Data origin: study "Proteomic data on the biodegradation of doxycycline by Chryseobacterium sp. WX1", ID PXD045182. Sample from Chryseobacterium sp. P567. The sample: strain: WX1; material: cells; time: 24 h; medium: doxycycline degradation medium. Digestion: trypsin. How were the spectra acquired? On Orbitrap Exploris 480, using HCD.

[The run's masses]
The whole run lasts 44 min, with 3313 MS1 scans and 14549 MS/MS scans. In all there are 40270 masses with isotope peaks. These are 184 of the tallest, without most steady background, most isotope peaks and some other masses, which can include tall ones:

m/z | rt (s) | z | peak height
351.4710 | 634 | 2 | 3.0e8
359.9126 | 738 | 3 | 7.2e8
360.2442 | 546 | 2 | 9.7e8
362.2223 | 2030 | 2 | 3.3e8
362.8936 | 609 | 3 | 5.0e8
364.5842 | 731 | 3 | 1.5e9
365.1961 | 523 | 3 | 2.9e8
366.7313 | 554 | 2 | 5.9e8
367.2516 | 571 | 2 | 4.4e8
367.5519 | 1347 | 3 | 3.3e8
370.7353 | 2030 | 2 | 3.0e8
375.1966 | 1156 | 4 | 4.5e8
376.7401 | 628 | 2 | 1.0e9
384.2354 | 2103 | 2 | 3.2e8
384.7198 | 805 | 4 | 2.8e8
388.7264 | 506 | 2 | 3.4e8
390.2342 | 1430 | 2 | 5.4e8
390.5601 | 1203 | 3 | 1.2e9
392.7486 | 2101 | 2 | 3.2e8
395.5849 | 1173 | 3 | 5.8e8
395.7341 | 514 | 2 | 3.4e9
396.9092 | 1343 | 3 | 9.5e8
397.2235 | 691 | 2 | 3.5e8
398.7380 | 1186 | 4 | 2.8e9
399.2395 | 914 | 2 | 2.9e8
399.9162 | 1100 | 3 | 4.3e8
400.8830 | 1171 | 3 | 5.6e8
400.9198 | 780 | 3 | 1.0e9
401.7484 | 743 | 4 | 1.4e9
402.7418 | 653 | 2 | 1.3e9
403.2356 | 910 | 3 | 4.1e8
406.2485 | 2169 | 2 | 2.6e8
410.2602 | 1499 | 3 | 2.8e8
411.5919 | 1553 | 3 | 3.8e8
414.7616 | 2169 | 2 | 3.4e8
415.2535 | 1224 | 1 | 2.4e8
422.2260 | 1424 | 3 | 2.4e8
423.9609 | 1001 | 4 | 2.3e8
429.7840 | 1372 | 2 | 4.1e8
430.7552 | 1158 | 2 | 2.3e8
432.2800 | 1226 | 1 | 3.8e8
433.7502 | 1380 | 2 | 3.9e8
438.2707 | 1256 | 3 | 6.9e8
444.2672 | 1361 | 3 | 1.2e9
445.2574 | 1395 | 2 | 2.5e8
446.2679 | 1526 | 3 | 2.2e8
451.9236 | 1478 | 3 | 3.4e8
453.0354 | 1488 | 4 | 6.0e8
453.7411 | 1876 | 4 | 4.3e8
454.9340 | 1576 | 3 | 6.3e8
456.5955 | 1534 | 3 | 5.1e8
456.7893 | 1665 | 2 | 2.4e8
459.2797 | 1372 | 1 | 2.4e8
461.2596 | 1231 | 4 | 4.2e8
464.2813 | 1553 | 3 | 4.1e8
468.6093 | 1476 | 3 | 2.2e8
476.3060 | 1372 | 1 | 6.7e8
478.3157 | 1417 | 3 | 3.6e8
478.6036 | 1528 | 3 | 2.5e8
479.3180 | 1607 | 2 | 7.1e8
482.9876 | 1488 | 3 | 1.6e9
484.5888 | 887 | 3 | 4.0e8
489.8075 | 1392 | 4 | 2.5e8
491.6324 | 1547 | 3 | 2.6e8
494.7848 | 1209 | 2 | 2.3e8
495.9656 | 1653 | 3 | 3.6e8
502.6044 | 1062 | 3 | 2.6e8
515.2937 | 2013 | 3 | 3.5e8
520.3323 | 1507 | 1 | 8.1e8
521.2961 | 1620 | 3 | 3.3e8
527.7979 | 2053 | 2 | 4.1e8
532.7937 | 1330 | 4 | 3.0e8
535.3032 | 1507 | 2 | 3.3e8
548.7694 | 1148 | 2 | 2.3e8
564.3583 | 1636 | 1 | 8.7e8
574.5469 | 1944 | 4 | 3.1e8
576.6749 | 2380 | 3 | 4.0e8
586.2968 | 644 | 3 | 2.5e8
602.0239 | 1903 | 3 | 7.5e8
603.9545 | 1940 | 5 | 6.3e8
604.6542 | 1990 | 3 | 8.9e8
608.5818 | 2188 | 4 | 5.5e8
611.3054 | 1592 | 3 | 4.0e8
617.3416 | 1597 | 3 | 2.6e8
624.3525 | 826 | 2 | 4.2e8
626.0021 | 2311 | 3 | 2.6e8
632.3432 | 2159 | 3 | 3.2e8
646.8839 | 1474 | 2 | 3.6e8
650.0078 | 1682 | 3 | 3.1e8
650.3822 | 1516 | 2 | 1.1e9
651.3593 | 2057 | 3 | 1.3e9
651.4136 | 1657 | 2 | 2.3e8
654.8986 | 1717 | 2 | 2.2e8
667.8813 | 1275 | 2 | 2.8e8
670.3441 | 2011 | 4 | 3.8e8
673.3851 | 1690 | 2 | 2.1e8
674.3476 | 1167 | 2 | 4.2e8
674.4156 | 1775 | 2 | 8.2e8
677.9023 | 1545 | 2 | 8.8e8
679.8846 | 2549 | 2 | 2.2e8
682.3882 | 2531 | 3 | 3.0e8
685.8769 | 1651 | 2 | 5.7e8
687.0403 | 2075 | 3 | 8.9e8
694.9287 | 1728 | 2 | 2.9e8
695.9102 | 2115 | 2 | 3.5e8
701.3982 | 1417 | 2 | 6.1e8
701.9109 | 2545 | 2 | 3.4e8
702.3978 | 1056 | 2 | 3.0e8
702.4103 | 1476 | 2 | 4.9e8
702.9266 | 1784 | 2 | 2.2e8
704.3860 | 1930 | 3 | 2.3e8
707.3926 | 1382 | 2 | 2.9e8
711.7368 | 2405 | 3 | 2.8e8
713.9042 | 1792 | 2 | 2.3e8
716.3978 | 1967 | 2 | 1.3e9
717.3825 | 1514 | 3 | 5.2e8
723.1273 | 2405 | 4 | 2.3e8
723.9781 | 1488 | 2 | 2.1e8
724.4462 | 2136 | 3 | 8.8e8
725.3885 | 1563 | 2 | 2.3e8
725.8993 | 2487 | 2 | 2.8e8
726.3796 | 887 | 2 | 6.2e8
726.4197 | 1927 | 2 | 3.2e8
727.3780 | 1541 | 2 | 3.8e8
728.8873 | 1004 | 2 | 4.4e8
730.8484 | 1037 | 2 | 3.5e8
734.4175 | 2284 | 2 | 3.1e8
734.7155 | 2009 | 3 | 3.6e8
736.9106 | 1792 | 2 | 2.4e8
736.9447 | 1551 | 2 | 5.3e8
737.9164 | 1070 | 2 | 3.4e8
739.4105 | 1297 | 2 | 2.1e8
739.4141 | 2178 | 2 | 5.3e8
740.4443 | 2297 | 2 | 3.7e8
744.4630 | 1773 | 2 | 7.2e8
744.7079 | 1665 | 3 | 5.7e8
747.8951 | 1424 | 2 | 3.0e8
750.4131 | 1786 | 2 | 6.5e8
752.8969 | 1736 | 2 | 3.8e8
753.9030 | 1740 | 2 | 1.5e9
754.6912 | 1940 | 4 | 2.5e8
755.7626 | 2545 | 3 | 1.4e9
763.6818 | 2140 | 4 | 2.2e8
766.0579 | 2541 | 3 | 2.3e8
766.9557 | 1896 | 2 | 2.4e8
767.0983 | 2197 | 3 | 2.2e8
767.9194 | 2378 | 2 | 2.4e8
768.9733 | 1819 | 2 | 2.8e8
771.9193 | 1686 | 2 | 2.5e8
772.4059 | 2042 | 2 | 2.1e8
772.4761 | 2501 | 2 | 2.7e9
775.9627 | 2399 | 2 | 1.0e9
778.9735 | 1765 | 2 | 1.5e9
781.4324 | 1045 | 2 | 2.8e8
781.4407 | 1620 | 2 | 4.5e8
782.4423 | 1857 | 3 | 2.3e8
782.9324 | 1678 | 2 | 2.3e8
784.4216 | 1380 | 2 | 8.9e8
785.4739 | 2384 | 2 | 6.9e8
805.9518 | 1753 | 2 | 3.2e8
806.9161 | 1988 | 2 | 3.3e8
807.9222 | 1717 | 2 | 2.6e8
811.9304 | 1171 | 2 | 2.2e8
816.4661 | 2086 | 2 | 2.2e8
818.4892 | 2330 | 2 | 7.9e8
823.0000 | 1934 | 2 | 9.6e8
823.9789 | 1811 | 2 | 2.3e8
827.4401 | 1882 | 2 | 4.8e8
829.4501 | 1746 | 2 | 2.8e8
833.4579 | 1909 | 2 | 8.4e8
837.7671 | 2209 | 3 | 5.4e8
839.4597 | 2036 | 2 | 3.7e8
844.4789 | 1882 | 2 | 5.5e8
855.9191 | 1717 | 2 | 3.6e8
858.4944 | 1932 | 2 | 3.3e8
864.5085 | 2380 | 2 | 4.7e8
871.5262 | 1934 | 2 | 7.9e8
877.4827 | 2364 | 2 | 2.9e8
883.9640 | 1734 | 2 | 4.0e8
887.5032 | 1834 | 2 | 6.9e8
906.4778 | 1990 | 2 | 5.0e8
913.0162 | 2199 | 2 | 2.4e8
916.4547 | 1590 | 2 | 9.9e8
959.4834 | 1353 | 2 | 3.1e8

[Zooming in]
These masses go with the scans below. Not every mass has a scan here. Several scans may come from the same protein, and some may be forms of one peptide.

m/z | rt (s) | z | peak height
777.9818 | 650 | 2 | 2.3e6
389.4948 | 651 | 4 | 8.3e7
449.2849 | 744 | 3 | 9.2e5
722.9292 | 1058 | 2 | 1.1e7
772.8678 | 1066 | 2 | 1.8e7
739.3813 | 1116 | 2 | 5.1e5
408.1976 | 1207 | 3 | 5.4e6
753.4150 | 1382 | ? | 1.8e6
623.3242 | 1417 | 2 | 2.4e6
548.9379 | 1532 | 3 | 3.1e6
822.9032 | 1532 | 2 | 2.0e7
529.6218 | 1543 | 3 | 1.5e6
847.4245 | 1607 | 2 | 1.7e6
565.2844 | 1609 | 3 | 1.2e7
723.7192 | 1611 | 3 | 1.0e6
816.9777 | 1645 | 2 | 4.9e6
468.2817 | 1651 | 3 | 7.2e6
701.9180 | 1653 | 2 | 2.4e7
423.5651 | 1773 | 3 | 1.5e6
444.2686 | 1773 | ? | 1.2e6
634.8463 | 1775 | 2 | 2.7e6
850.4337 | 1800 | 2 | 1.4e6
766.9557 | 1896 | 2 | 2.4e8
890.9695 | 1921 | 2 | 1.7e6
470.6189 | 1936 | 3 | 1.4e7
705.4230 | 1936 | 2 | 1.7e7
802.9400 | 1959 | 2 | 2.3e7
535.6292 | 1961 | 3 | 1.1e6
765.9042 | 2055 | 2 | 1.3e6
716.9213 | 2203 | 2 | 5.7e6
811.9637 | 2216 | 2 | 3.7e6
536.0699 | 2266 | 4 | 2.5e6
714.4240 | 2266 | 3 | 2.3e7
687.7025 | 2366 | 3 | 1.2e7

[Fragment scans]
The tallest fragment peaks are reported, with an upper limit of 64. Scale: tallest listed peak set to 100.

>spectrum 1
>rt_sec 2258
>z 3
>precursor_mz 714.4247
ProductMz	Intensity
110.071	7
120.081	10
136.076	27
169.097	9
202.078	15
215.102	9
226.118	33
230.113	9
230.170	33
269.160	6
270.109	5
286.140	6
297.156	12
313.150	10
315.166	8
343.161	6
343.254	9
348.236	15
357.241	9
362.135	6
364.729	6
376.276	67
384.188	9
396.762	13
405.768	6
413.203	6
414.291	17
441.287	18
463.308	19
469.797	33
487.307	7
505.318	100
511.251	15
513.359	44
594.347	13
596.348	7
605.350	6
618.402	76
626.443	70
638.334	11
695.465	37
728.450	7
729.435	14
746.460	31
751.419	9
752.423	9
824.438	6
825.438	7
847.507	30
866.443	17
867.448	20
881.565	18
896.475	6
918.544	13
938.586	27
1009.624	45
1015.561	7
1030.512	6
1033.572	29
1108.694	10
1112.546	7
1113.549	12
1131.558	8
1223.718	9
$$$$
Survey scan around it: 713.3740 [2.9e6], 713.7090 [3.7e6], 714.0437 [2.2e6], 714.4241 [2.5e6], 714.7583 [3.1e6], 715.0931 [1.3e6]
Interpretation: [TMT6plex]-IAVISPAGAVDATQLEK[TMT6plex] (confidence 99%)
Fragment annotation:
m/z 505.32: y2
m/z 618.40: y3
m/z 626.44: b4
m/z 376.28: y1
m/z 1009.62: b9
m/z 513.36: b3
m/z 695.47: b5-H2O
m/z 230.17: intact tag
m/z 226.12: internal PAG
m/z 746.46: y4
m/z 847.51: y5
m/z 1033.57: y7
m/z 938.59: b8
m/z 881.57: b7
m/z 414.29: b2
m/z 511.25: internal PAGAVD
m/z 729.44: y4-NH3
m/z 918.54: y6
m/z 297.16: internal PAGA
m/z 313.15: internal SPAG
m/z 1108.69: b10
m/z 230.11: internal TQ
m/z 1223.72: b11
m/z 215.10: internal VD
m/z 343.25: b1
m/z 169.10: internal PA
m/z 487.31: y2-H2O
m/z 1015.56: y7-H2O
m/z 728.45: y4-H2O
m/z 286.14: internal AVD
m/z 364.73: y4-H2O++
m/z 343.16: internal GAVD
Looks chimeric with: [TMT6plex]-GSYTIDYTIATEMSK[TMT6plex] (3+), giving y2 463.31, y3 594.35, b4 638.33, b5 751.42, y5 824.44, b6 866.44

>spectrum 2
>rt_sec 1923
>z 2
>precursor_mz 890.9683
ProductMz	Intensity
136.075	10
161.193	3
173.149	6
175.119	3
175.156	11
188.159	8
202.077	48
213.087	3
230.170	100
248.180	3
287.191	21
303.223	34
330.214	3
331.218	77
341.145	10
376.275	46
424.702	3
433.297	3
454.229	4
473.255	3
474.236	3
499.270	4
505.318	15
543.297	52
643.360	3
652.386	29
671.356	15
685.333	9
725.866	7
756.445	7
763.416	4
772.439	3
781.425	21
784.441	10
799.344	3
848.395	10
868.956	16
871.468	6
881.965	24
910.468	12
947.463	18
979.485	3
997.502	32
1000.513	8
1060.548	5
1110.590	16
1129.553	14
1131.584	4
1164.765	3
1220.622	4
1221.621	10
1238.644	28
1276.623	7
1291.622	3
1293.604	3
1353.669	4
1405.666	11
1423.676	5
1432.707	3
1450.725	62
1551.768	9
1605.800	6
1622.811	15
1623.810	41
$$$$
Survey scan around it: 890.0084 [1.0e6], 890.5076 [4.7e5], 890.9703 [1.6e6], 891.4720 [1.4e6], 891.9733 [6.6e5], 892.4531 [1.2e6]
Interpretation: [TMT6plex]-TPDQLSEEFEK[TMT6plex] (confidence 99%)
Fragment annotation:
m/z 230.17: intact tag
m/z 331.22: b1
m/z 1450.73: y10
m/z 543.30: b3
m/z 376.28: y1
m/z 303.22: a1
m/z 997.50: y6
m/z 652.39: y3
m/z 1238.64: y8
m/z 881.97: prec-H2O++
m/z 781.43: y4
m/z 1110.59: y7
m/z 671.36: b4
m/z 505.32: y2
m/z 1129.55: b8
m/z 910.47: y5
m/z 1405.67: b10
m/z 341.15: internal PDQ
m/z 1221.62: y8-NH3
m/z 784.44: b5
m/z 1000.51: b7
m/z 1276.62: b9
m/z 725.87: y10++
m/z 756.45: a5
m/z 871.47: b6
m/z 1353.67: y9
m/z 763.42: y4-H2O
m/z 454.23: internal PDQL
m/z 213.09: internal PD
m/z 643.36: a4
m/z 1432.71: y10-H2O
m/z 979.49: y6-H2O

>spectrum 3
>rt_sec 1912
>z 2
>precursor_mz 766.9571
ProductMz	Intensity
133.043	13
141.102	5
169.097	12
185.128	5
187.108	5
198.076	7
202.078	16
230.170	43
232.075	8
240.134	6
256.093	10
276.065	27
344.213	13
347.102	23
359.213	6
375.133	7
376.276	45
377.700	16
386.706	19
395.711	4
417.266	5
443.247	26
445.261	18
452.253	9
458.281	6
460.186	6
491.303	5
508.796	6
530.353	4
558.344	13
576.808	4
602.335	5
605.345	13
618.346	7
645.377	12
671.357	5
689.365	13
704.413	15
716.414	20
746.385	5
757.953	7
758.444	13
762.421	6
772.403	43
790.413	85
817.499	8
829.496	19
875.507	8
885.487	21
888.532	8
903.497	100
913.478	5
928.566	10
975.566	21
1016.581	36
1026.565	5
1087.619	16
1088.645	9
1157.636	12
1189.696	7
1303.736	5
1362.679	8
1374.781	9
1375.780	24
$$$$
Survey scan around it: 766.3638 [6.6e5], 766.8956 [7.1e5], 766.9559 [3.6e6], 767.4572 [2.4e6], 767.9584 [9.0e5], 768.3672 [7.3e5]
Interpretation: [TMT6plex]-NTISAIVNDK[TMT6plex] (confidence 99%)
Fragment annotation:
m/z 376.28: y1
m/z 230.17: intact tag
m/z 975.57: y7
m/z 716.41: b5
m/z 829.50: b6
m/z 445.26: b2
m/z 704.41: y4
m/z 558.34: b3
m/z 758.44: prec-NH3++
m/z 605.35: y3
m/z 344.21: b1
m/z 645.38: b4
m/z 1157.64: b9
m/z 928.57: b7
m/z 1088.65: y8
m/z 817.50: y5
m/z 888.53: y6
m/z 757.95: prec-H2O++
m/z 1189.70: y9
m/z 491.30: y2
m/z 417.27: a2
m/z 530.35: a3

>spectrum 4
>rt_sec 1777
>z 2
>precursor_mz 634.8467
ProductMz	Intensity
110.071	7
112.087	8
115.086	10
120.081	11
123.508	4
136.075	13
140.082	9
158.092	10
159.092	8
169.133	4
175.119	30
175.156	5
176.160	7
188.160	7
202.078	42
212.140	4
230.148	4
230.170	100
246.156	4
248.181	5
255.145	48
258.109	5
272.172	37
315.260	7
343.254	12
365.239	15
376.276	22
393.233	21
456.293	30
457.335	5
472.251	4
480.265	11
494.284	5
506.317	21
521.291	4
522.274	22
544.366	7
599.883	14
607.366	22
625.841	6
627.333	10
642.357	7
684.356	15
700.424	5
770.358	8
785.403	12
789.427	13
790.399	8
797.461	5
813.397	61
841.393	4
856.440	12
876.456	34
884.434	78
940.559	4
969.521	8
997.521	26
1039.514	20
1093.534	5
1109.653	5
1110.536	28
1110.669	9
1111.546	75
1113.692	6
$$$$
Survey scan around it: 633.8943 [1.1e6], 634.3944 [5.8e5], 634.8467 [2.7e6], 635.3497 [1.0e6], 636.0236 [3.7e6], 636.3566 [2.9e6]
Interpretation: [TMT6plex]-YSFGEAIPR (confidence 99%)
Fragment annotation:
m/z 230.17: intact tag
m/z 884.43: b6
m/z 813.40: b5
m/z 255.15: y2-NH3
m/z 272.17: y2
m/z 876.46: y8
m/z 175.12: y1
m/z 456.29: y4
m/z 997.52: b7
m/z 393.23: b1
m/z 365.24: a1
m/z 684.36: b4
m/z 789.43: y7
m/z 136.08: immonium Y
m/z 785.40: a5
m/z 856.44: a6
m/z 120.08: immonium F
m/z 480.27: b2
m/z 627.33: b3
m/z 158.09: y1-NH3
m/z 969.52: a7
m/z 112.09: immonium R-NH3
m/z 642.36: y6
m/z 625.84: prec-H2O++
m/z 258.11: internal GEA

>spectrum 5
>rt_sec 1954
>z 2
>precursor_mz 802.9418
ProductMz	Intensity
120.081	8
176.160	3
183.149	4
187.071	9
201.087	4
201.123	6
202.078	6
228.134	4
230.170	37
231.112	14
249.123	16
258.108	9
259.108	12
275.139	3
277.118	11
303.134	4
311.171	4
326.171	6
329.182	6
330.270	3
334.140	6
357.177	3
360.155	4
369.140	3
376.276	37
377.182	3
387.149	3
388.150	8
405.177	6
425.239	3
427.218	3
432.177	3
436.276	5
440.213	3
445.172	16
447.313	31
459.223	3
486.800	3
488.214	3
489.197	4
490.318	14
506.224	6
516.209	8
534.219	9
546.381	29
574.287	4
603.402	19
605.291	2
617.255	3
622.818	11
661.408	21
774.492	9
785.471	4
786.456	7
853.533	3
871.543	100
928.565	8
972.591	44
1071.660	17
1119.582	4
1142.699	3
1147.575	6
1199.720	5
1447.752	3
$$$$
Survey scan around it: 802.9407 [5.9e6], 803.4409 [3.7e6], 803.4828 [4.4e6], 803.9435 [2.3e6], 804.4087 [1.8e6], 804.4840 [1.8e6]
Interpretation: EFEGAVTPLDVAK[TMT6plex] (confidence 99%)
Fragment annotation:
m/z 871.54: y6
m/z 972.59: y7
m/z 376.28: y1
m/z 230.17: intact tag
m/z 447.31: y2
m/z 546.38: y3
m/z 661.41: y4
m/z 1071.66: y8
m/z 445.17: b4-H2O
m/z 249.12: a2
m/z 259.11: b2-H2O
m/z 277.12: b2
m/z 258.11: internal EGA
m/z 187.07: internal EG
m/z 534.22: b5
m/z 774.49: y5
m/z 516.21: b5-H2O
m/z 120.08: immonium F
m/z 388.15: b3-H2O
m/z 326.17: internal PLD
m/z 506.22: a5
m/z 334.14: internal FEG
m/z 329.18: internal GAVT
m/z 405.18: internal FEGA
m/z 201.12: internal VT
m/z 1199.72: y10
m/z 436.28: y6++
m/z 228.13: internal GAV
m/z 1142.70: y9
m/z 357.18: internal EGAV
m/z 427.22: internal TPLD
m/z 486.80: y7++
m/z 425.24: internal PLDV
m/z 853.53: y6-H2O

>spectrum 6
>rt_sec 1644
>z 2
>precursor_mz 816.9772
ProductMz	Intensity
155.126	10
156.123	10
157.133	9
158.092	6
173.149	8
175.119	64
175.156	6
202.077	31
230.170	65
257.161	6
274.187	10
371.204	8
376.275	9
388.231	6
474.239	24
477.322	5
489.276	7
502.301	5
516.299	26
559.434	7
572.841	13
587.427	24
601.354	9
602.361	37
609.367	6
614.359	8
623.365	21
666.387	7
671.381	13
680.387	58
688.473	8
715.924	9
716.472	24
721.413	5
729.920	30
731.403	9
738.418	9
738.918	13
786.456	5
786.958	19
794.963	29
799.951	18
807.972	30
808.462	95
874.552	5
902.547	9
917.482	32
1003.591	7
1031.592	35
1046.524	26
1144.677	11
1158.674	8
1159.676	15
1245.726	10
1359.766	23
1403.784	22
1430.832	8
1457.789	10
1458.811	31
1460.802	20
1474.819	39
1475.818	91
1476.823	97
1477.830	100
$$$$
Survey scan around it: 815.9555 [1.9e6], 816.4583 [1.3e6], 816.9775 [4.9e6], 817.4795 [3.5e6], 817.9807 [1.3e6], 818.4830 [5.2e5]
Interpretation: [TMT6plex]-K[TMT6plex]EWELTNVR (confidence 99%)
Fragment annotation:
m/z 808.46: prec-NH3++
m/z 230.17: intact tag
m/z 175.12: y1
m/z 680.39: b7++
m/z 602.36: y5
m/z 1031.59: b4
m/z 917.48: y7
m/z 729.92: b8++
m/z 807.97: prec-H2O++
m/z 516.30: b4++
m/z 1046.52: y8
m/z 716.47: b2
m/z 587.43: b1
m/z 1359.77: b7
m/z 623.37: b6++
m/z 671.38: b7-H2O++
m/z 572.84: b5++
m/z 1144.68: b5
m/z 274.19: y2
m/z 1245.73: b6
m/z 731.40: y6
m/z 902.55: b3
m/z 614.36: b6-H2O++
m/z 371.20: y3-NH3
m/z 688.47: a2
m/z 489.28: y4
m/z 559.43: a1
m/z 1003.59: a4
m/z 388.23: y3
m/z 257.16: y2-NH3
m/z 158.09: y1-NH3
m/z 874.55: a3
m/z 721.41: b8-NH3++

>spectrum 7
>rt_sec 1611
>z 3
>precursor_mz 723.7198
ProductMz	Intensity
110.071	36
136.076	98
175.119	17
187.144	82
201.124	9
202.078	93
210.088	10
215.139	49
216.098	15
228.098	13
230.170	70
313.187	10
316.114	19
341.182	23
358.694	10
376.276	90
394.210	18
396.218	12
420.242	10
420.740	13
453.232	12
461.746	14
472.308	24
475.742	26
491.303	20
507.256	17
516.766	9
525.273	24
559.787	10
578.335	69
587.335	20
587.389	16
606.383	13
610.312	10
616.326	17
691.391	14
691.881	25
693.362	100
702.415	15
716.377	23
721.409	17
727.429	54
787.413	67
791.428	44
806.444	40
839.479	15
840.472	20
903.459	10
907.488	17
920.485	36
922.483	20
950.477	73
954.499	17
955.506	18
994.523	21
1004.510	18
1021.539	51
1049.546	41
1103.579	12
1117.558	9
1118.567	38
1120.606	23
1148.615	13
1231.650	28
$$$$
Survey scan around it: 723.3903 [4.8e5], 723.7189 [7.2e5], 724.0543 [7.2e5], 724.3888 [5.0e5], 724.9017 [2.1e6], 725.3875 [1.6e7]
Interpretation: NK[TMT6plex]DEAYVVTNLDSDK[TMT6plex] (confidence 98%)
Fragment annotation:
m/z 693.36: y4
m/z 136.08: immonium Y
m/z 376.28: y1
m/z 950.48: b6
m/z 230.17: intact tag
m/z 578.34: y3
m/z 787.41: b5
m/z 1021.54: y7
m/z 1049.55: b7
m/z 806.44: y5
m/z 920.49: y6
m/z 1231.65: b9-H2O
m/z 475.74: b6++
m/z 472.31: b2
m/z 525.27: b7++
m/z 1120.61: y8
m/z 716.38: b4
m/z 491.30: y2
m/z 922.48: a6
m/z 587.34: b3
m/z 316.11: internal DEA
m/z 394.21: b5++
m/z 1004.51: y7-NH3
m/z 616.33: b9-H2O++
m/z 216.10: internal TN
m/z 1148.62: b8
m/z 1103.58: y8-NH3
m/z 358.69: b4++
m/z 903.46: y6-NH3
m/z 201.12: internal VT
m/z 516.77: b7-NH3++

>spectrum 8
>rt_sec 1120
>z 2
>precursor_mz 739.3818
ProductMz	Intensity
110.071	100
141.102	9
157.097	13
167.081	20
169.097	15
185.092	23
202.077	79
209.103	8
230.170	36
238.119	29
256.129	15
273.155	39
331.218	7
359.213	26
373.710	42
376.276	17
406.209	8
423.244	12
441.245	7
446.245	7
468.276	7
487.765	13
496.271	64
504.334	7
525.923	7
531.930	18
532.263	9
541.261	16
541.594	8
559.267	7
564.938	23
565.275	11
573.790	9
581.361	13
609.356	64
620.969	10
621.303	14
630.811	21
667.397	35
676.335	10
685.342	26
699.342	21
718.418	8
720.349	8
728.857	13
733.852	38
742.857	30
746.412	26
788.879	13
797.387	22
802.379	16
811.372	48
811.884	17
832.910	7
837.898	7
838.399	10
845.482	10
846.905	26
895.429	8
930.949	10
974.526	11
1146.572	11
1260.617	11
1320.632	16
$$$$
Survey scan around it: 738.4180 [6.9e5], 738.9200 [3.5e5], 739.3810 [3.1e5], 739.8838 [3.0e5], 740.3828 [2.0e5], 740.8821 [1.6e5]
Interpretation: [TMT6plex]-ESYSN[Deamidated]YQK[TMT6plex] (confidence 60%); something unlisted (confidence 40%)
Fragment annotation:
m/z 811.37: b5
m/z 230.17: intact tag
m/z 667.40: y3
m/z 359.21: b1
m/z 376.28: y1
m/z 331.22: a1
m/z 504.33: y2
m/z 446.25: b2

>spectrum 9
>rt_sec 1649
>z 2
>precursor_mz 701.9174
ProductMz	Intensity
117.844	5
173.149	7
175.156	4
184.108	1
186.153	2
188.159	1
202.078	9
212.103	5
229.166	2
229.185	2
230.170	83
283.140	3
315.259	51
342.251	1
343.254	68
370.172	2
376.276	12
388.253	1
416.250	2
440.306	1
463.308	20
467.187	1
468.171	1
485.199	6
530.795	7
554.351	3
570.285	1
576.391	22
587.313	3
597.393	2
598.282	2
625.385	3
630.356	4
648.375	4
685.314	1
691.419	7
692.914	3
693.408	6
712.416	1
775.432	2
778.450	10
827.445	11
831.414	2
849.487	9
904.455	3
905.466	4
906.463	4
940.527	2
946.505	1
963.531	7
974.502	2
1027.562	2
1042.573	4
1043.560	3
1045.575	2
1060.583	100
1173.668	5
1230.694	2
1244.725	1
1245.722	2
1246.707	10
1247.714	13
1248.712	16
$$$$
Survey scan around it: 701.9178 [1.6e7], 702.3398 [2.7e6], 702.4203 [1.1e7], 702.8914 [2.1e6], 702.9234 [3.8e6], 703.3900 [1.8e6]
Interpretation: [TMT6plex]-IPNASDISK[TMT6plex] (confidence 99%)
Fragment annotation:
m/z 1060.58: y8
m/z 230.17: intact tag
m/z 343.25: b1
m/z 315.26: a1
m/z 576.39: y3
m/z 463.31: y2
m/z 376.28: y1
m/z 827.45: b6
m/z 778.45: y5
m/z 849.49: y6
m/z 530.80: y8++
m/z 963.53: y7
m/z 691.42: y4
m/z 485.20: internal PNASD
m/z 693.41: prec-NH3++
m/z 212.10: internal PN
m/z 1042.57: y8-H2O
m/z 283.14: internal PNA
m/z 1043.56: y8-NH3
m/z 554.35: b3
m/z 692.91: prec-H2O++
m/z 625.39: b4
m/z 940.53: b7
m/z 1027.56: b8
m/z 598.28: internal PNASDI
m/z 597.39: a4
m/z 370.17: internal PNAS
m/z 946.51: y7-NH3
m/z 440.31: b2
m/z 184.11: internal PN-CO
m/z 712.42: b5

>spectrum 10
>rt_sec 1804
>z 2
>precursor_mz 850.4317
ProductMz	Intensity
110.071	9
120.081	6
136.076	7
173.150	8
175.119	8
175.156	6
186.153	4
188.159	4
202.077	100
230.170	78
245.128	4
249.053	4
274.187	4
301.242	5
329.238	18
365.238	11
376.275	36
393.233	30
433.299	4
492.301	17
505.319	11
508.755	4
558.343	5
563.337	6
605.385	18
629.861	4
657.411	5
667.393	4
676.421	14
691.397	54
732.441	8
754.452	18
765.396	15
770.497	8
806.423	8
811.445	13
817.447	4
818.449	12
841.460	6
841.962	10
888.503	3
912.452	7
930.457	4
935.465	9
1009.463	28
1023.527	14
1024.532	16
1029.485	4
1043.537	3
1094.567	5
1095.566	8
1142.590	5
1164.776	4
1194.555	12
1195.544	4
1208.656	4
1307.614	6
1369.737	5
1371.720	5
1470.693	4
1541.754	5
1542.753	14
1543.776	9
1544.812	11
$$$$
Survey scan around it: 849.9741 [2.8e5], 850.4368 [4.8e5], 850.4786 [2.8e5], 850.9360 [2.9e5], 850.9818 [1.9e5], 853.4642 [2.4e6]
Interpretation: [TMT6plex]-YIGSDEN[Deamidated]WEK[TMT6plex] (confidence 99%)
Fragment annotation:
m/z 230.17: intact tag
m/z 691.40: y3
m/z 376.28: y1
m/z 393.23: b1
m/z 1009.46: b7
m/z 765.40: b5
m/z 1194.56: y8
m/z 365.24: a1
m/z 505.32: y2
m/z 935.47: y5
m/z 806.42: y4
m/z 136.08: immonium Y
m/z 563.34: b3
m/z 1195.54: b8

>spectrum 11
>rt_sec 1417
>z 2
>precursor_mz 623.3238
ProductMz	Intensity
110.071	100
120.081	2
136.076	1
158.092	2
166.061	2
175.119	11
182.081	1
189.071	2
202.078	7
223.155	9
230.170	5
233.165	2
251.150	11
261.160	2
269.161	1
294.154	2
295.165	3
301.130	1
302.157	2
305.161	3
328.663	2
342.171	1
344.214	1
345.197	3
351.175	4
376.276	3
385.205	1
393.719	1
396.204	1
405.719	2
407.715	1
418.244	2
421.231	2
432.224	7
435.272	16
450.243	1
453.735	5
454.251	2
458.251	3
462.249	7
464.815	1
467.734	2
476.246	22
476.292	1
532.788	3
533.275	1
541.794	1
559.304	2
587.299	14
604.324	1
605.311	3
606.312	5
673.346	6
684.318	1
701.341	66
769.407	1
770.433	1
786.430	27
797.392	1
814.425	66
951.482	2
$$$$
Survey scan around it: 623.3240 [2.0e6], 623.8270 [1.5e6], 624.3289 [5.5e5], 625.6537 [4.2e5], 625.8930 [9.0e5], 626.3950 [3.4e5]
Interpretation: [TMT6plex]-GGNENIHLY (confidence 99%)
Fragment annotation:
m/z 110.07: immonium H
m/z 814.43: b6
m/z 701.34: b5
m/z 786.43: a6
m/z 476.25: b7++
m/z 587.30: b4
m/z 251.15: internal IH
m/z 223.16: internal IH-CO
m/z 432.22: y3
m/z 673.35: a5
m/z 230.17: intact tag
m/z 458.25: b3
m/z 295.17: y2
m/z 532.79: b8++
m/z 559.30: a4
m/z 951.48: b7
m/z 467.73: b7-NH3++
m/z 344.21: b2
m/z 182.08: y1
m/z 684.32: b5-NH3
m/z 797.39: b6-NH3
m/z 136.08: immonium Y

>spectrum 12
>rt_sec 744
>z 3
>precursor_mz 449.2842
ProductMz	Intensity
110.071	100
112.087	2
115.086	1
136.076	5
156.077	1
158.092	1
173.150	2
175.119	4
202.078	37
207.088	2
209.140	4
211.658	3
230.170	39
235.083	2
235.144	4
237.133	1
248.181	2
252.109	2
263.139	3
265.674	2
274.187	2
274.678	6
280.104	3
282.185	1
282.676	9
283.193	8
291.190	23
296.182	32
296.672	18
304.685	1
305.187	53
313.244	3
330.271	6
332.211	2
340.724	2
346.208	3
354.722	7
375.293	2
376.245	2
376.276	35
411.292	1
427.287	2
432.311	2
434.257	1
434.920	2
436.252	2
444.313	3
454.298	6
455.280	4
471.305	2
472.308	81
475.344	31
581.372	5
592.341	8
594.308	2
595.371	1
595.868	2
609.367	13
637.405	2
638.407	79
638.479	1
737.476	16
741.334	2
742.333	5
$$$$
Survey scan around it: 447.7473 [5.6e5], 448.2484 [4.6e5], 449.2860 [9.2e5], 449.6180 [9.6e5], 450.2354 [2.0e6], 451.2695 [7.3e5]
Interpretation: K[TMT6plex]NHVYVK[TMT6plex] (confidence 50%); [TMT6plex]-KNHVYVK[TMT6plex] (confidence 25%); something unlisted (confidence 25%)
The site of the modification is ambiguous.
Fragment annotation (top candidate):
m/z 110.07: immonium H
m/z 472.31: b2
m/z 638.41: y3
m/z 305.19: b3++
m/z 230.17: intact tag
m/z 376.28: y1
m/z 296.18: b3-H2O++
m/z 475.34: y2
m/z 296.67: b3-NH3++
m/z 737.48: y4
m/z 609.37: b3
m/z 592.34: b3-NH3
m/z 354.72: b4++
m/z 330.27: a1
m/z 454.30: b2-H2O
m/z 136.08: immonium Y
m/z 581.37: a3
m/z 235.14: internal VY-CO
m/z 209.14: internal HV-CO
m/z 455.28: b2-NH3
m/z 346.21: b4-NH3++
m/z 444.31: a2
m/z 263.14: internal VY
m/z 436.25: b5++
m/z 252.11: internal NH
m/z 237.13: internal HV

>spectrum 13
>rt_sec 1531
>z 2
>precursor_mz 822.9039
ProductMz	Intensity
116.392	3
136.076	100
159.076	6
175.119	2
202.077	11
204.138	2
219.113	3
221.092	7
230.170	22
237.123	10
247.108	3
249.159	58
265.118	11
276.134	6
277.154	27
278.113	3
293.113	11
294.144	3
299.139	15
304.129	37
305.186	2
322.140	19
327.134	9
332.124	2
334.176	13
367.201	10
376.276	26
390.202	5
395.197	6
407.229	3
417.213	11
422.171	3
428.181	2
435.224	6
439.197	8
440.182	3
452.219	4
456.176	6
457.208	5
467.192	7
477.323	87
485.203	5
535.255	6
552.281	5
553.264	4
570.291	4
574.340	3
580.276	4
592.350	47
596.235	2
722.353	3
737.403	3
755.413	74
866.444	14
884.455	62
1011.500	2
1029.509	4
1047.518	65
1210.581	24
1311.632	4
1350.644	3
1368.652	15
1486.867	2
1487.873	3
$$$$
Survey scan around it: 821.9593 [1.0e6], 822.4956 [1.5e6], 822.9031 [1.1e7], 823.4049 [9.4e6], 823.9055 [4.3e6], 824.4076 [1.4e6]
Interpretation: LYGTYYEYDTK[TMT6plex] (confidence 99%)
Fragment annotation:
m/z 136.08: immonium Y
m/z 477.32: y2
m/z 755.41: y4
m/z 1047.52: y6
m/z 884.46: y5
m/z 249.16: a2
m/z 592.35: y3
m/z 304.13: internal YGT-H2O
m/z 277.15: b2
m/z 376.28: y1
m/z 1210.58: y7
m/z 230.17: intact tag
m/z 322.14: internal YGT
m/z 1368.65: y9
m/z 299.14: internal YY-CO
m/z 866.44: y5-H2O
m/z 334.18: b3
m/z 417.21: b4-H2O
m/z 265.12: internal TY
m/z 293.11: internal YE
m/z 237.12: internal TY-CO
m/z 327.13: internal YY
m/z 221.09: internal YG
m/z 159.08: internal GT
m/z 435.22: b4
m/z 456.18: internal YYE
m/z 485.20: internal YGTY
m/z 580.28: b5-H2O
m/z 1311.63: y8
m/z 1029.51: y6-H2O
m/z 737.40: y4-H2O
m/z 574.34: y3-H2O
m/z 247.11: internal TY-H2O
m/z 407.23: a4
m/z 1350.64: y9-H2O
m/z 428.18: internal TYY

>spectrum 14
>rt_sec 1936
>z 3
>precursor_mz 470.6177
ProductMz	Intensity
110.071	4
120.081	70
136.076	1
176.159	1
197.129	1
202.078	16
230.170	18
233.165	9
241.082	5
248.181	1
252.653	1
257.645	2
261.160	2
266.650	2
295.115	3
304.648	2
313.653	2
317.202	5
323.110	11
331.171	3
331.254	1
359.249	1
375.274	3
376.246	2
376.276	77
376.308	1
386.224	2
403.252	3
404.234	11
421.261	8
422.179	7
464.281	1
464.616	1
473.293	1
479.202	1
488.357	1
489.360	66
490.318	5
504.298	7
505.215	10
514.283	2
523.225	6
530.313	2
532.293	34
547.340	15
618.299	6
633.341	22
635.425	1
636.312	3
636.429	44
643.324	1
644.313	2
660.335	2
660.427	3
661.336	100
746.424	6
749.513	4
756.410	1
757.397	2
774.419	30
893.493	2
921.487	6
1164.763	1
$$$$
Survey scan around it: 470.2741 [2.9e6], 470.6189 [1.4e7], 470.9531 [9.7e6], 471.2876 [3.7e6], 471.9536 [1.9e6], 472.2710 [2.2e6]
Interpretation: [TMT6plex]-SSQELFLK[TMT6plex] (confidence 99%)
Fragment annotation:
m/z 661.34: b4
m/z 376.28: y1
m/z 120.08: immonium F
m/z 489.36: y2
m/z 636.43: y3
m/z 532.29: b3
m/z 774.42: b5
m/z 633.34: a4
m/z 230.17: intact tag
m/z 404.23: b2
m/z 233.17: internal LF-CO
m/z 504.30: a3
m/z 746.42: a5
m/z 921.49: b6
m/z 317.20: b1
m/z 749.51: y4
m/z 893.49: a6
m/z 644.31: b4-NH3
m/z 386.22: b2-H2O
m/z 514.28: b3-H2O
m/z 261.16: internal LF
m/z 757.40: b5-NH3
m/z 464.62: prec-H2O+++
m/z 756.41: b5-H2O
m/z 359.25: y1-NH3
m/z 643.32: b4-H2O

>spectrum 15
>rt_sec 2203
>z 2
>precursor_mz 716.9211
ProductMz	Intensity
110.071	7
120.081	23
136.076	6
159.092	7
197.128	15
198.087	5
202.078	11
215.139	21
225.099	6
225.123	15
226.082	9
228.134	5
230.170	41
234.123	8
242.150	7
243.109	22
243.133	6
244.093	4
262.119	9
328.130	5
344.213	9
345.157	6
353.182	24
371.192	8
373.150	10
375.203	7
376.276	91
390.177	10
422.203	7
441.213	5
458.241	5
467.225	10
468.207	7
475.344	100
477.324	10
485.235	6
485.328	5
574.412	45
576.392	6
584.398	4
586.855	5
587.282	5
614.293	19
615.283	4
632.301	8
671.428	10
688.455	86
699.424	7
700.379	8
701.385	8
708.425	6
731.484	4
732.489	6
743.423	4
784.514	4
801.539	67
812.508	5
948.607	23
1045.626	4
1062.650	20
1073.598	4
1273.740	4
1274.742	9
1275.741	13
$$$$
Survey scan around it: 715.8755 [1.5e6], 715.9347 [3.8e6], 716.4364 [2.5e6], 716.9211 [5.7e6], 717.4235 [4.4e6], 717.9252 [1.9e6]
Interpretation: ELQNFLNVVK[TMT6plex] (confidence 99%)
Fragment annotation:
m/z 475.34: y2
m/z 376.28: y1
m/z 688.46: y4
m/z 801.54: y5
m/z 574.41: y3
m/z 230.17: intact tag
m/z 353.18: b3-H2O
m/z 948.61: y6
m/z 120.08: immonium F
m/z 243.11: internal QN
m/z 215.14: a2
m/z 1062.65: y7
m/z 614.29: b5-H2O
m/z 225.12: b2-H2O
m/z 467.23: b4-H2O
m/z 390.18: internal QNF
m/z 671.43: y4-NH3
m/z 262.12: internal NF
m/z 234.12: internal NF-CO
m/z 371.19: b3
m/z 632.30: b5
m/z 242.15: internal LQ
m/z 375.20: internal NFL
m/z 468.21: b4-NH3
m/z 485.24: b4
m/z 243.13: b2
m/z 228.13: internal LN
m/z 615.28: b5-NH3
m/z 784.51: y5-NH3
m/z 1045.63: y7-NH3

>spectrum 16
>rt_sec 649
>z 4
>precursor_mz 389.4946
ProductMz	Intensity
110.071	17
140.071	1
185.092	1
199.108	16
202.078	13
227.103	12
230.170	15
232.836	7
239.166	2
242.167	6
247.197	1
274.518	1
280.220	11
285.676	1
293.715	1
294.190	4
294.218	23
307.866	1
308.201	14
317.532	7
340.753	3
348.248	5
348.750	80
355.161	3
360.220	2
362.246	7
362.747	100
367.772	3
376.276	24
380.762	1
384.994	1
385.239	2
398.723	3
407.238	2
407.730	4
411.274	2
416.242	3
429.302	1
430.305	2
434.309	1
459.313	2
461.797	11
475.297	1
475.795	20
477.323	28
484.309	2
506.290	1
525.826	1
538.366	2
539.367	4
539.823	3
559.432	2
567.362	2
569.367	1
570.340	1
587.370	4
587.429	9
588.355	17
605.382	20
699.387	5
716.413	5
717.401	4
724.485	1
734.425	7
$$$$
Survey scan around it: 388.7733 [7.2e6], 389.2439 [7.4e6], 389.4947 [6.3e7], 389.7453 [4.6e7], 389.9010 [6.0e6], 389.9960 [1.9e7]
Interpretation: [TMT6plex]-K[TMT6plex]HPEQTK[TMT6plex] (confidence 99%)
Fragment annotation:
m/z 362.75: b2++
m/z 477.32: y2
m/z 376.28: y1
m/z 294.22: b1++
m/z 605.38: y3
m/z 475.80: b4++
m/z 110.07: immonium H
m/z 588.36: y3-NH3
m/z 199.11: internal PE-CO
m/z 230.17: intact tag
m/z 227.10: internal PE
m/z 587.43: b1
m/z 734.43: y4
m/z 317.53: b4+++
m/z 242.17: b2+++
m/z 716.41: y4-H2O
m/z 294.19: y3-H2O++
m/z 407.73: y5-NH3++
m/z 587.37: y3-H2O
m/z 717.40: y4-NH3
m/z 355.16: internal PEQ
m/z 416.24: y5++
m/z 539.82: b5++
m/z 360.22: b5+++
m/z 385.24: prec-NH3++++
m/z 407.24: y5-H2O++
m/z 559.43: a1
m/z 239.17: y2++
m/z 411.27: b3++
m/z 459.31: y2-H2O
m/z 724.49: b2
m/z 274.52: b3+++
m/z 384.99: prec-H2O++++

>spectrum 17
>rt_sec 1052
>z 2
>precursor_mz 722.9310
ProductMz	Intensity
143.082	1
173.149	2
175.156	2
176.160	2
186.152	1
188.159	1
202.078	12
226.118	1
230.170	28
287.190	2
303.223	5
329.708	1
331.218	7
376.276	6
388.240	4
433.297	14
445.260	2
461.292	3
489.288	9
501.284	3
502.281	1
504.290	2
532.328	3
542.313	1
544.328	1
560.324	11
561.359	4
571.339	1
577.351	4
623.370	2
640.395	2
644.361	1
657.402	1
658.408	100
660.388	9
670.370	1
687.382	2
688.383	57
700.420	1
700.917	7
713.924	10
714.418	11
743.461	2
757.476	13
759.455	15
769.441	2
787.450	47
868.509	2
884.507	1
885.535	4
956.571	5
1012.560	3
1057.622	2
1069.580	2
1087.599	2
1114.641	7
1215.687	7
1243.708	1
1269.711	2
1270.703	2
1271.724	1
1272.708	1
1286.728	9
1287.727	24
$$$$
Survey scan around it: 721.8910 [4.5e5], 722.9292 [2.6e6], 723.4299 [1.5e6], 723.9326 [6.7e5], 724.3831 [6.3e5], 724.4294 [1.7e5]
Interpretation: [TMT6plex]-TGTAQVPQGK[TMT6plex] (confidence 99%)
Fragment annotation:
m/z 658.41: y4
m/z 688.38: b5
m/z 787.45: b6
m/z 230.17: intact tag
m/z 759.46: a6
m/z 433.30: y2
m/z 757.48: y5
m/z 560.32: b4
m/z 714.42: prec-NH3++
m/z 713.92: prec-H2O++
m/z 489.29: b3
m/z 660.39: a5
m/z 1114.64: y9
m/z 331.22: b1
m/z 376.28: y1
m/z 956.57: y7
m/z 303.22: a1
m/z 388.24: b2
m/z 885.54: y6
m/z 561.36: y3
m/z 1012.56: b8
m/z 532.33: a4
m/z 461.29: a3
m/z 868.51: y6-NH3
m/z 640.40: y4-H2O
m/z 1057.62: y8
m/z 769.44: b6-H2O
m/z 1069.58: b9
m/z 670.37: b5-H2O
m/z 544.33: y3-NH3
m/z 884.51: b7
m/z 542.31: b4-H2O
m/z 226.12: internal PQ

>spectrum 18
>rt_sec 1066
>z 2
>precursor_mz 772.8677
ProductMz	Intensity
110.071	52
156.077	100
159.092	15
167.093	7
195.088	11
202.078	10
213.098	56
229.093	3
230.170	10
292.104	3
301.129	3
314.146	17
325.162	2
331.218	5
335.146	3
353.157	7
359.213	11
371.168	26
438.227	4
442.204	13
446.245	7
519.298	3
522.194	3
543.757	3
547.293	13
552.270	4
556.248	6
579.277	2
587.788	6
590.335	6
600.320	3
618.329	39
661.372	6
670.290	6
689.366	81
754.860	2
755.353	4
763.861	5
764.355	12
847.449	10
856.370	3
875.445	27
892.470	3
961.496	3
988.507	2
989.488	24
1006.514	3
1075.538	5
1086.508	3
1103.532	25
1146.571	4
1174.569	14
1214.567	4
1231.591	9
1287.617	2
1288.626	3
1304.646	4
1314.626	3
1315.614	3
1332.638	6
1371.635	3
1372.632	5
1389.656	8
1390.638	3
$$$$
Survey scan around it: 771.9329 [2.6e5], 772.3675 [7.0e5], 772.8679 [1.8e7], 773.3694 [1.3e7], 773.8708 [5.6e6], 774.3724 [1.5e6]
Interpretation: [TMT6plex]-ESTAAWNNAGTGH (confidence 99%)
Fragment annotation:
m/z 156.08: y1
m/z 689.37: b5
m/z 213.10: y2
m/z 110.07: immonium H
m/z 618.33: b4
m/z 875.45: b6
m/z 371.17: y4
m/z 1103.53: b8
m/z 989.49: b7
m/z 314.15: y3
m/z 159.09: immonium W
m/z 1174.57: b9
m/z 547.29: b3
m/z 442.20: y5
m/z 764.36: prec-NH3++
m/z 195.09: y2-H2O
m/z 359.21: b1
m/z 230.17: intact tag
m/z 847.45: a6
m/z 1231.59: b10
m/z 1389.66: b12
m/z 353.16: y4-H2O
m/z 446.25: b2
m/z 661.37: a5
m/z 1332.64: b11
m/z 556.25: y6
m/z 590.34: a4
m/z 670.29: y7
m/z 1372.63: b12-NH3
m/z 1075.54: a8
m/z 763.86: prec-H2O++
m/z 331.22: a1
m/z 1146.57: a9
m/z 1304.65: a11
m/z 1214.57: b10-NH3
m/z 1086.51: b8-NH3
m/z 301.13: internal WN
m/z 856.37: y8
m/z 229.09: internal NN
m/z 519.30: a3
m/z 1315.61: b11-NH3
m/z 961.50: a7
m/z 1314.63: b11-H2O
m/z 600.32: b4-H2O

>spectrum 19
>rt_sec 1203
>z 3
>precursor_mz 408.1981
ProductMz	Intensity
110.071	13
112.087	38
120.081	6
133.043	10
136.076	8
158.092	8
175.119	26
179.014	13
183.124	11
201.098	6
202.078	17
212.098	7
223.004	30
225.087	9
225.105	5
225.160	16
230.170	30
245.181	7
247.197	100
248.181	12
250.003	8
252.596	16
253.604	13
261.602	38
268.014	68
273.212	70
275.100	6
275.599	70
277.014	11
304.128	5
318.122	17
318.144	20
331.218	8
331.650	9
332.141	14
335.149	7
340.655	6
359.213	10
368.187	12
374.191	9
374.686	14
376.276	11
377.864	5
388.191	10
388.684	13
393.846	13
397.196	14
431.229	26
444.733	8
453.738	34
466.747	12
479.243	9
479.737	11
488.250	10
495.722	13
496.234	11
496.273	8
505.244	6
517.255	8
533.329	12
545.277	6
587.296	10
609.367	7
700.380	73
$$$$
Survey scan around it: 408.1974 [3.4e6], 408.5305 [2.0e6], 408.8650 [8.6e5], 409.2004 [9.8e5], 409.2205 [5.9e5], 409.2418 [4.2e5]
Interpretation: none found

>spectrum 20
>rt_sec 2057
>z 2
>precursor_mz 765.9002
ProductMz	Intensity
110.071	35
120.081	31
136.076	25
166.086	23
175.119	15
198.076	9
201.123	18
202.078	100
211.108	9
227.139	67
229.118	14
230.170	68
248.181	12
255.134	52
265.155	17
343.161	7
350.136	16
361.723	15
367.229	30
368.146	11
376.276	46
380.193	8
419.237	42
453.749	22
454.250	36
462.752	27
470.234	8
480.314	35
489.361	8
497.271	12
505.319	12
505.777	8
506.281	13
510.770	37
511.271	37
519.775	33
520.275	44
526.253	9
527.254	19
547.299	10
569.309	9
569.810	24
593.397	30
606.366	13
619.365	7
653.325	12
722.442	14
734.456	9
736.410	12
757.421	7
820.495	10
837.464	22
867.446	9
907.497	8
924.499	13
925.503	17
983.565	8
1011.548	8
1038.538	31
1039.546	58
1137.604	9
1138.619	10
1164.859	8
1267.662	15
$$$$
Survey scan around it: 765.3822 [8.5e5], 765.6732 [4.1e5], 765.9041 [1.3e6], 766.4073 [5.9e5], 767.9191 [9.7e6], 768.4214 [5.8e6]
Interpretation: [TMT6plex]-HLLEDSNVEVF (confidence 99%)
Fragment annotation:
m/z 230.17: intact tag
m/z 419.24: b5++
m/z 511.27: b7-H2O++ isotope
m/z 510.77: b7-H2O++
m/z 480.31: b2
m/z 110.07: immonium H
m/z 519.78: b7++
m/z 120.08: immonium F
m/z 1038.54: b7
m/z 367.23: b1
m/z 593.40: b3
m/z 462.75: b6++
m/z 166.09: y1
m/z 837.46: b5
m/z 453.75: b6-H2O++
m/z 265.16: y2
m/z 722.44: b4
m/z 924.50: b6
m/z 569.31: b8++
m/z 1137.60: b8
m/z 343.16: internal NVE

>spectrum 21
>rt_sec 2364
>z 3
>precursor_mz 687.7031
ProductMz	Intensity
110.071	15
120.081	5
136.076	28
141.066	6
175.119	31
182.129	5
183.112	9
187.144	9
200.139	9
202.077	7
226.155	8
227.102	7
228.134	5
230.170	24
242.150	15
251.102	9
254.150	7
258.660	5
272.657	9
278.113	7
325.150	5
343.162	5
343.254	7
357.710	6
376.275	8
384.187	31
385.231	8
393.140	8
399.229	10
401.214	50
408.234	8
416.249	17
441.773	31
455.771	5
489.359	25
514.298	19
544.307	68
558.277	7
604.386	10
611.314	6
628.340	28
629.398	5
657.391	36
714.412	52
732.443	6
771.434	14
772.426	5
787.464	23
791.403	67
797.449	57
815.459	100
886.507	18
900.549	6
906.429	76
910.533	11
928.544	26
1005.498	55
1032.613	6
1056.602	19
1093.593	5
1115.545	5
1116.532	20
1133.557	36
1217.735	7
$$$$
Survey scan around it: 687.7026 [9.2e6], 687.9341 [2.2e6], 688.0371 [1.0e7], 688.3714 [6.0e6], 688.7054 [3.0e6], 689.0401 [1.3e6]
Interpretation: [TMT6plex]-WQLGTIQVDYNLPER (confidence 99%)
Fragment annotation:
m/z 815.46: b5
m/z 906.43: y7
m/z 544.31: b2
m/z 791.40: y6
m/z 797.45: b5-H2O
m/z 1005.50: y8
m/z 714.41: b4
m/z 401.21: y3
m/z 657.39: b3
m/z 1133.56: y9
m/z 175.12: y1
m/z 384.19: y3-NH3
m/z 136.08: immonium Y
m/z 628.34: y5
m/z 928.54: b6
m/z 230.17: intact tag
m/z 787.46: a5
m/z 1116.53: y9-NH3
m/z 1056.60: b7
m/z 514.30: y4
m/z 416.25: b1
m/z 242.15: internal QL
m/z 910.53: b6-H2O
m/z 200.14: internal QV-CO
m/z 393.14: internal DYN
m/z 278.11: internal YN
m/z 227.10: internal PE
m/z 558.28: y9-H2O++
m/z 900.55: a6
m/z 611.31: y5-NH3
m/z 629.40: a3
m/z 1115.55: y9-H2O
m/z 343.16: internal QVD
m/z 228.13: internal QV

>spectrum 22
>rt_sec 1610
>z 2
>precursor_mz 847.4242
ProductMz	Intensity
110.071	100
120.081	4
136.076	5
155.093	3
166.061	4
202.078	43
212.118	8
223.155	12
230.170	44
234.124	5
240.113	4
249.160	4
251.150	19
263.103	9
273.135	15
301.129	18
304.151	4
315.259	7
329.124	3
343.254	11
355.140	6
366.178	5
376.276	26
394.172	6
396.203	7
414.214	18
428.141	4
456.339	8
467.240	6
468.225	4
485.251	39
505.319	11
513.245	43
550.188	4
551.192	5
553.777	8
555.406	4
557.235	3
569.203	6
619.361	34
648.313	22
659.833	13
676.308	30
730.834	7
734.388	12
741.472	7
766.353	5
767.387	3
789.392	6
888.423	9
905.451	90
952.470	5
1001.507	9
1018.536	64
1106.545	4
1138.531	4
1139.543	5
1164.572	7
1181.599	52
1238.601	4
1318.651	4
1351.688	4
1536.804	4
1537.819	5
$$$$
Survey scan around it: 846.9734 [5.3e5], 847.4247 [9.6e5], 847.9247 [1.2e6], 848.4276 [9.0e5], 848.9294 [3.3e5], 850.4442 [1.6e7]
Interpretation: FDLHYIGNDNEK[TMT6plex] (confidence 99%)
Fragment annotation:
m/z 110.07: immonium H
m/z 905.45: y6
m/z 1018.54: y7
m/z 1181.60: y8
m/z 230.17: intact tag
m/z 513.25: b4
m/z 485.25: a4
m/z 619.36: y3
m/z 676.31: b5
m/z 376.28: y1
m/z 648.31: a5
m/z 251.15: internal LH
m/z 301.13: internal HY
m/z 414.21: internal LHY
m/z 273.14: internal HY-CO
m/z 659.83: y9++
m/z 223.16: internal LH-CO
m/z 734.39: y4
m/z 505.32: y2
m/z 1001.51: y7-NH3
m/z 263.10: b2
m/z 888.42: y6-NH3
m/z 1164.57: y8-NH3
m/z 789.39: b6
m/z 366.18: internal DLH
m/z 136.08: immonium Y
m/z 120.08: immonium F
m/z 1318.65: y9

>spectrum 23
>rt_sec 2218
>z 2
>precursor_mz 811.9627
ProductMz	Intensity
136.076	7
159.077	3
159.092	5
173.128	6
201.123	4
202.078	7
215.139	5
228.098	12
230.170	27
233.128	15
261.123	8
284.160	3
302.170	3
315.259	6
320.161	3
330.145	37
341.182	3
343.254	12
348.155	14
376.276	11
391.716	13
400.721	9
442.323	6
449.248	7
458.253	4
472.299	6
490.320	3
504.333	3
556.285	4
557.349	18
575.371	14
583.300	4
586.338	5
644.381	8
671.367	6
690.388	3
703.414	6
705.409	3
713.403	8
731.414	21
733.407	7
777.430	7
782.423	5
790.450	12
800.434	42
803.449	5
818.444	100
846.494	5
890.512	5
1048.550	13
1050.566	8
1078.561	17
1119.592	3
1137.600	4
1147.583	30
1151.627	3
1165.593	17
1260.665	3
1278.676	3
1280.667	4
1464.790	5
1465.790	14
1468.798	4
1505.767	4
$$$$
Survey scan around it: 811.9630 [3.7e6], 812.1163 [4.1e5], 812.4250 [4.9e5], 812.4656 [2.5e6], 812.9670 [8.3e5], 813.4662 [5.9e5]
Interpretation: [TMT6plex]-LENFLSDAQK[TMT6plex] (confidence 99%)
Fragment annotation:
m/z 230.17: intact tag
m/z 575.37: y3
m/z 1048.55: b7
m/z 343.25: b1
m/z 376.28: y1
m/z 733.41: b4
m/z 777.43: y5
m/z 472.30: b2
m/z 315.26: a1
m/z 803.45: prec-NH3++
m/z 846.49: b5
m/z 586.34: b3
m/z 890.51: y6
m/z 1280.67: y9
m/z 705.41: a4
m/z 1151.63: y8
m/z 1119.59: b8
m/z 504.33: y2

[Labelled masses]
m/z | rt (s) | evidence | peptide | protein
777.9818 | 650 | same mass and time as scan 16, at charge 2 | [TMT6plex]-K[TMT6plex]HPEQTK[TMT6plex] | rseP
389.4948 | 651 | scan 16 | [TMT6plex]-K[TMT6plex]HPEQTK[TMT6plex] | rseP
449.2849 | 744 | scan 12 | K[TMT6plex]NHVYVK[TMT6plex] (uncertain) | S9 family peptidase (A0A411DM74), if the peptide is right
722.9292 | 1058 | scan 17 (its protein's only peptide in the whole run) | [TMT6plex]-TGTAQVPQGK[TMT6plex] | Beta-lactamase (A0AAD0YYF0) (rests on one peptide)
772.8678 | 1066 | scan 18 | [TMT6plex]-ESTAAWNNAGTGH | mqo
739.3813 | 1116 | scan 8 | [TMT6plex]-ESYSN[Deamidated]YQK[TMT6plex] (uncertain) | Uncharacterized protein (A0A411DPQ5), if the peptide is right
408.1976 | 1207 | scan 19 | unassigned | -
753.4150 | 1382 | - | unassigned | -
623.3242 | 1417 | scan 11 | [TMT6plex]-GGNENIHLY | S9 family peptidase (A0A411DM74)
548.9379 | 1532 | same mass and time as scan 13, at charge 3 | LYGTYYEYDTK[TMT6plex] | S9 family peptidase (A0A411DM74)
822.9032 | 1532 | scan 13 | LYGTYYEYDTK[TMT6plex] | S9 family peptidase (A0A411DM74)
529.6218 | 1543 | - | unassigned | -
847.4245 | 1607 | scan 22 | FDLHYIGNDNEK[TMT6plex] | thrS
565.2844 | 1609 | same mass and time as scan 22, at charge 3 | FDLHYIGNDNEK[TMT6plex] | thrS
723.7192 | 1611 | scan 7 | NK[TMT6plex]DEAYVVTNLDSDK[TMT6plex] | S9 family peptidase (A0A411DM74)
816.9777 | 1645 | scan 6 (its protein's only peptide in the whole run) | [TMT6plex]-K[TMT6plex]EWELTNVR | HD domain-containing protein (A0A411DPH6) (rests on one peptide)
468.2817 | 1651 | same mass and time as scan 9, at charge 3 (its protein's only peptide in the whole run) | [TMT6plex]-IPNASDISK[TMT6plex] | HmuY protein (A0A411DLP6) (rests on one peptide)
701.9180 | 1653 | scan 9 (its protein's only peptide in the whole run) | [TMT6plex]-IPNASDISK[TMT6plex] | HmuY protein (A0A411DLP6) (rests on one peptide)
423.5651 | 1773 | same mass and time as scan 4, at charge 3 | [TMT6plex]-YSFGEAIPR | rseP
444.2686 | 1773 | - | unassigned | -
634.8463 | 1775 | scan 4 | [TMT6plex]-YSFGEAIPR | rseP
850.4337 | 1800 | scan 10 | [TMT6plex]-YIGSDEN[Deamidated]WEK[TMT6plex] | thrS
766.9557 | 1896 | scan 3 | [TMT6plex]-NTISAIVNDK[TMT6plex] | thrS
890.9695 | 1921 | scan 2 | [TMT6plex]-TPDQLSEEFEK[TMT6plex] | thrS
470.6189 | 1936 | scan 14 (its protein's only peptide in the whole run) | [TMT6plex]-SSQELFLK[TMT6plex] | Bifunctional (P)ppGpp synthetase/guanosine-3',5'-bis(Diphosphate) 3'-pyrophosphohydrolase (A0A411DM37) (rests on one peptide)
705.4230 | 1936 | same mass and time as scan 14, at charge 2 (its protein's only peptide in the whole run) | [TMT6plex]-SSQELFLK[TMT6plex] | Bifunctional (P)ppGpp synthetase/guanosine-3',5'-bis(Diphosphate) 3'-pyrophosphohydrolase (A0A411DM37) (rests on one peptide)
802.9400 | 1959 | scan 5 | EFEGAVTPLDVAK[TMT6plex] | thrS
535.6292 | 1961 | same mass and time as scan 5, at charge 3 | EFEGAVTPLDVAK[TMT6plex] | thrS
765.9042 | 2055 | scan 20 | [TMT6plex]-HLLEDSNVEVF | mqo
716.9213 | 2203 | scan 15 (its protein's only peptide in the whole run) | ELQNFLNVVK[TMT6plex] | LUD domain-containing protein (A0A411DRC5) (rests on one peptide)
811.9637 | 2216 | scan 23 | [TMT6plex]-LENFLSDAQK[TMT6plex] | thrS
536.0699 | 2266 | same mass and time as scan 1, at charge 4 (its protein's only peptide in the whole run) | [TMT6plex]-IAVISPAGAVDATQLEK[TMT6plex] | LD-carboxypeptidase (A0A411DS46) (rests on one peptide)
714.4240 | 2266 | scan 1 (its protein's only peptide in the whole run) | [TMT6plex]-IAVISPAGAVDATQLEK[TMT6plex] | LD-carboxypeptidase (A0A411DS46) (rests on one peptide)
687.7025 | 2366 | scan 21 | [TMT6plex]-WQLGTIQVDYNLPER | thrS

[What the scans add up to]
- Scans 2, 3, 5, 10, 21, 22 and 23: 7 peptides of Threonine--tRNA ligase (thrS, A0A411DN11, Chryseobacterium indologenes). These scans cover residues 13-25, 34-43, 275-284, 390-400, 432-441 and 483-509 of its 639 residues.
- Scans 4 and 16: 2 peptides of Zinc metalloprotease (rseP, A0A411DPE6, Chryseobacterium indologenes). These scans cover residues 97-103 and 355-363 of its 496 residues.
- Scans 7, 11 and 13: 3 peptides of S9 family peptidase (EU348_09810, A0A411DM74, Chryseobacterium indologenes). These scans cover residues 130-138, 265-279 and 374-384 of its 667 residues. Scan 12 may belong here too.
- Scans 18 and 20: 2 peptides of Probable malate:quinone oxidoreductase (mqo, A0A411DPT8, Chryseobacterium indologenes). These scans cover residues 53-65 and 200-210 of its 501 residues.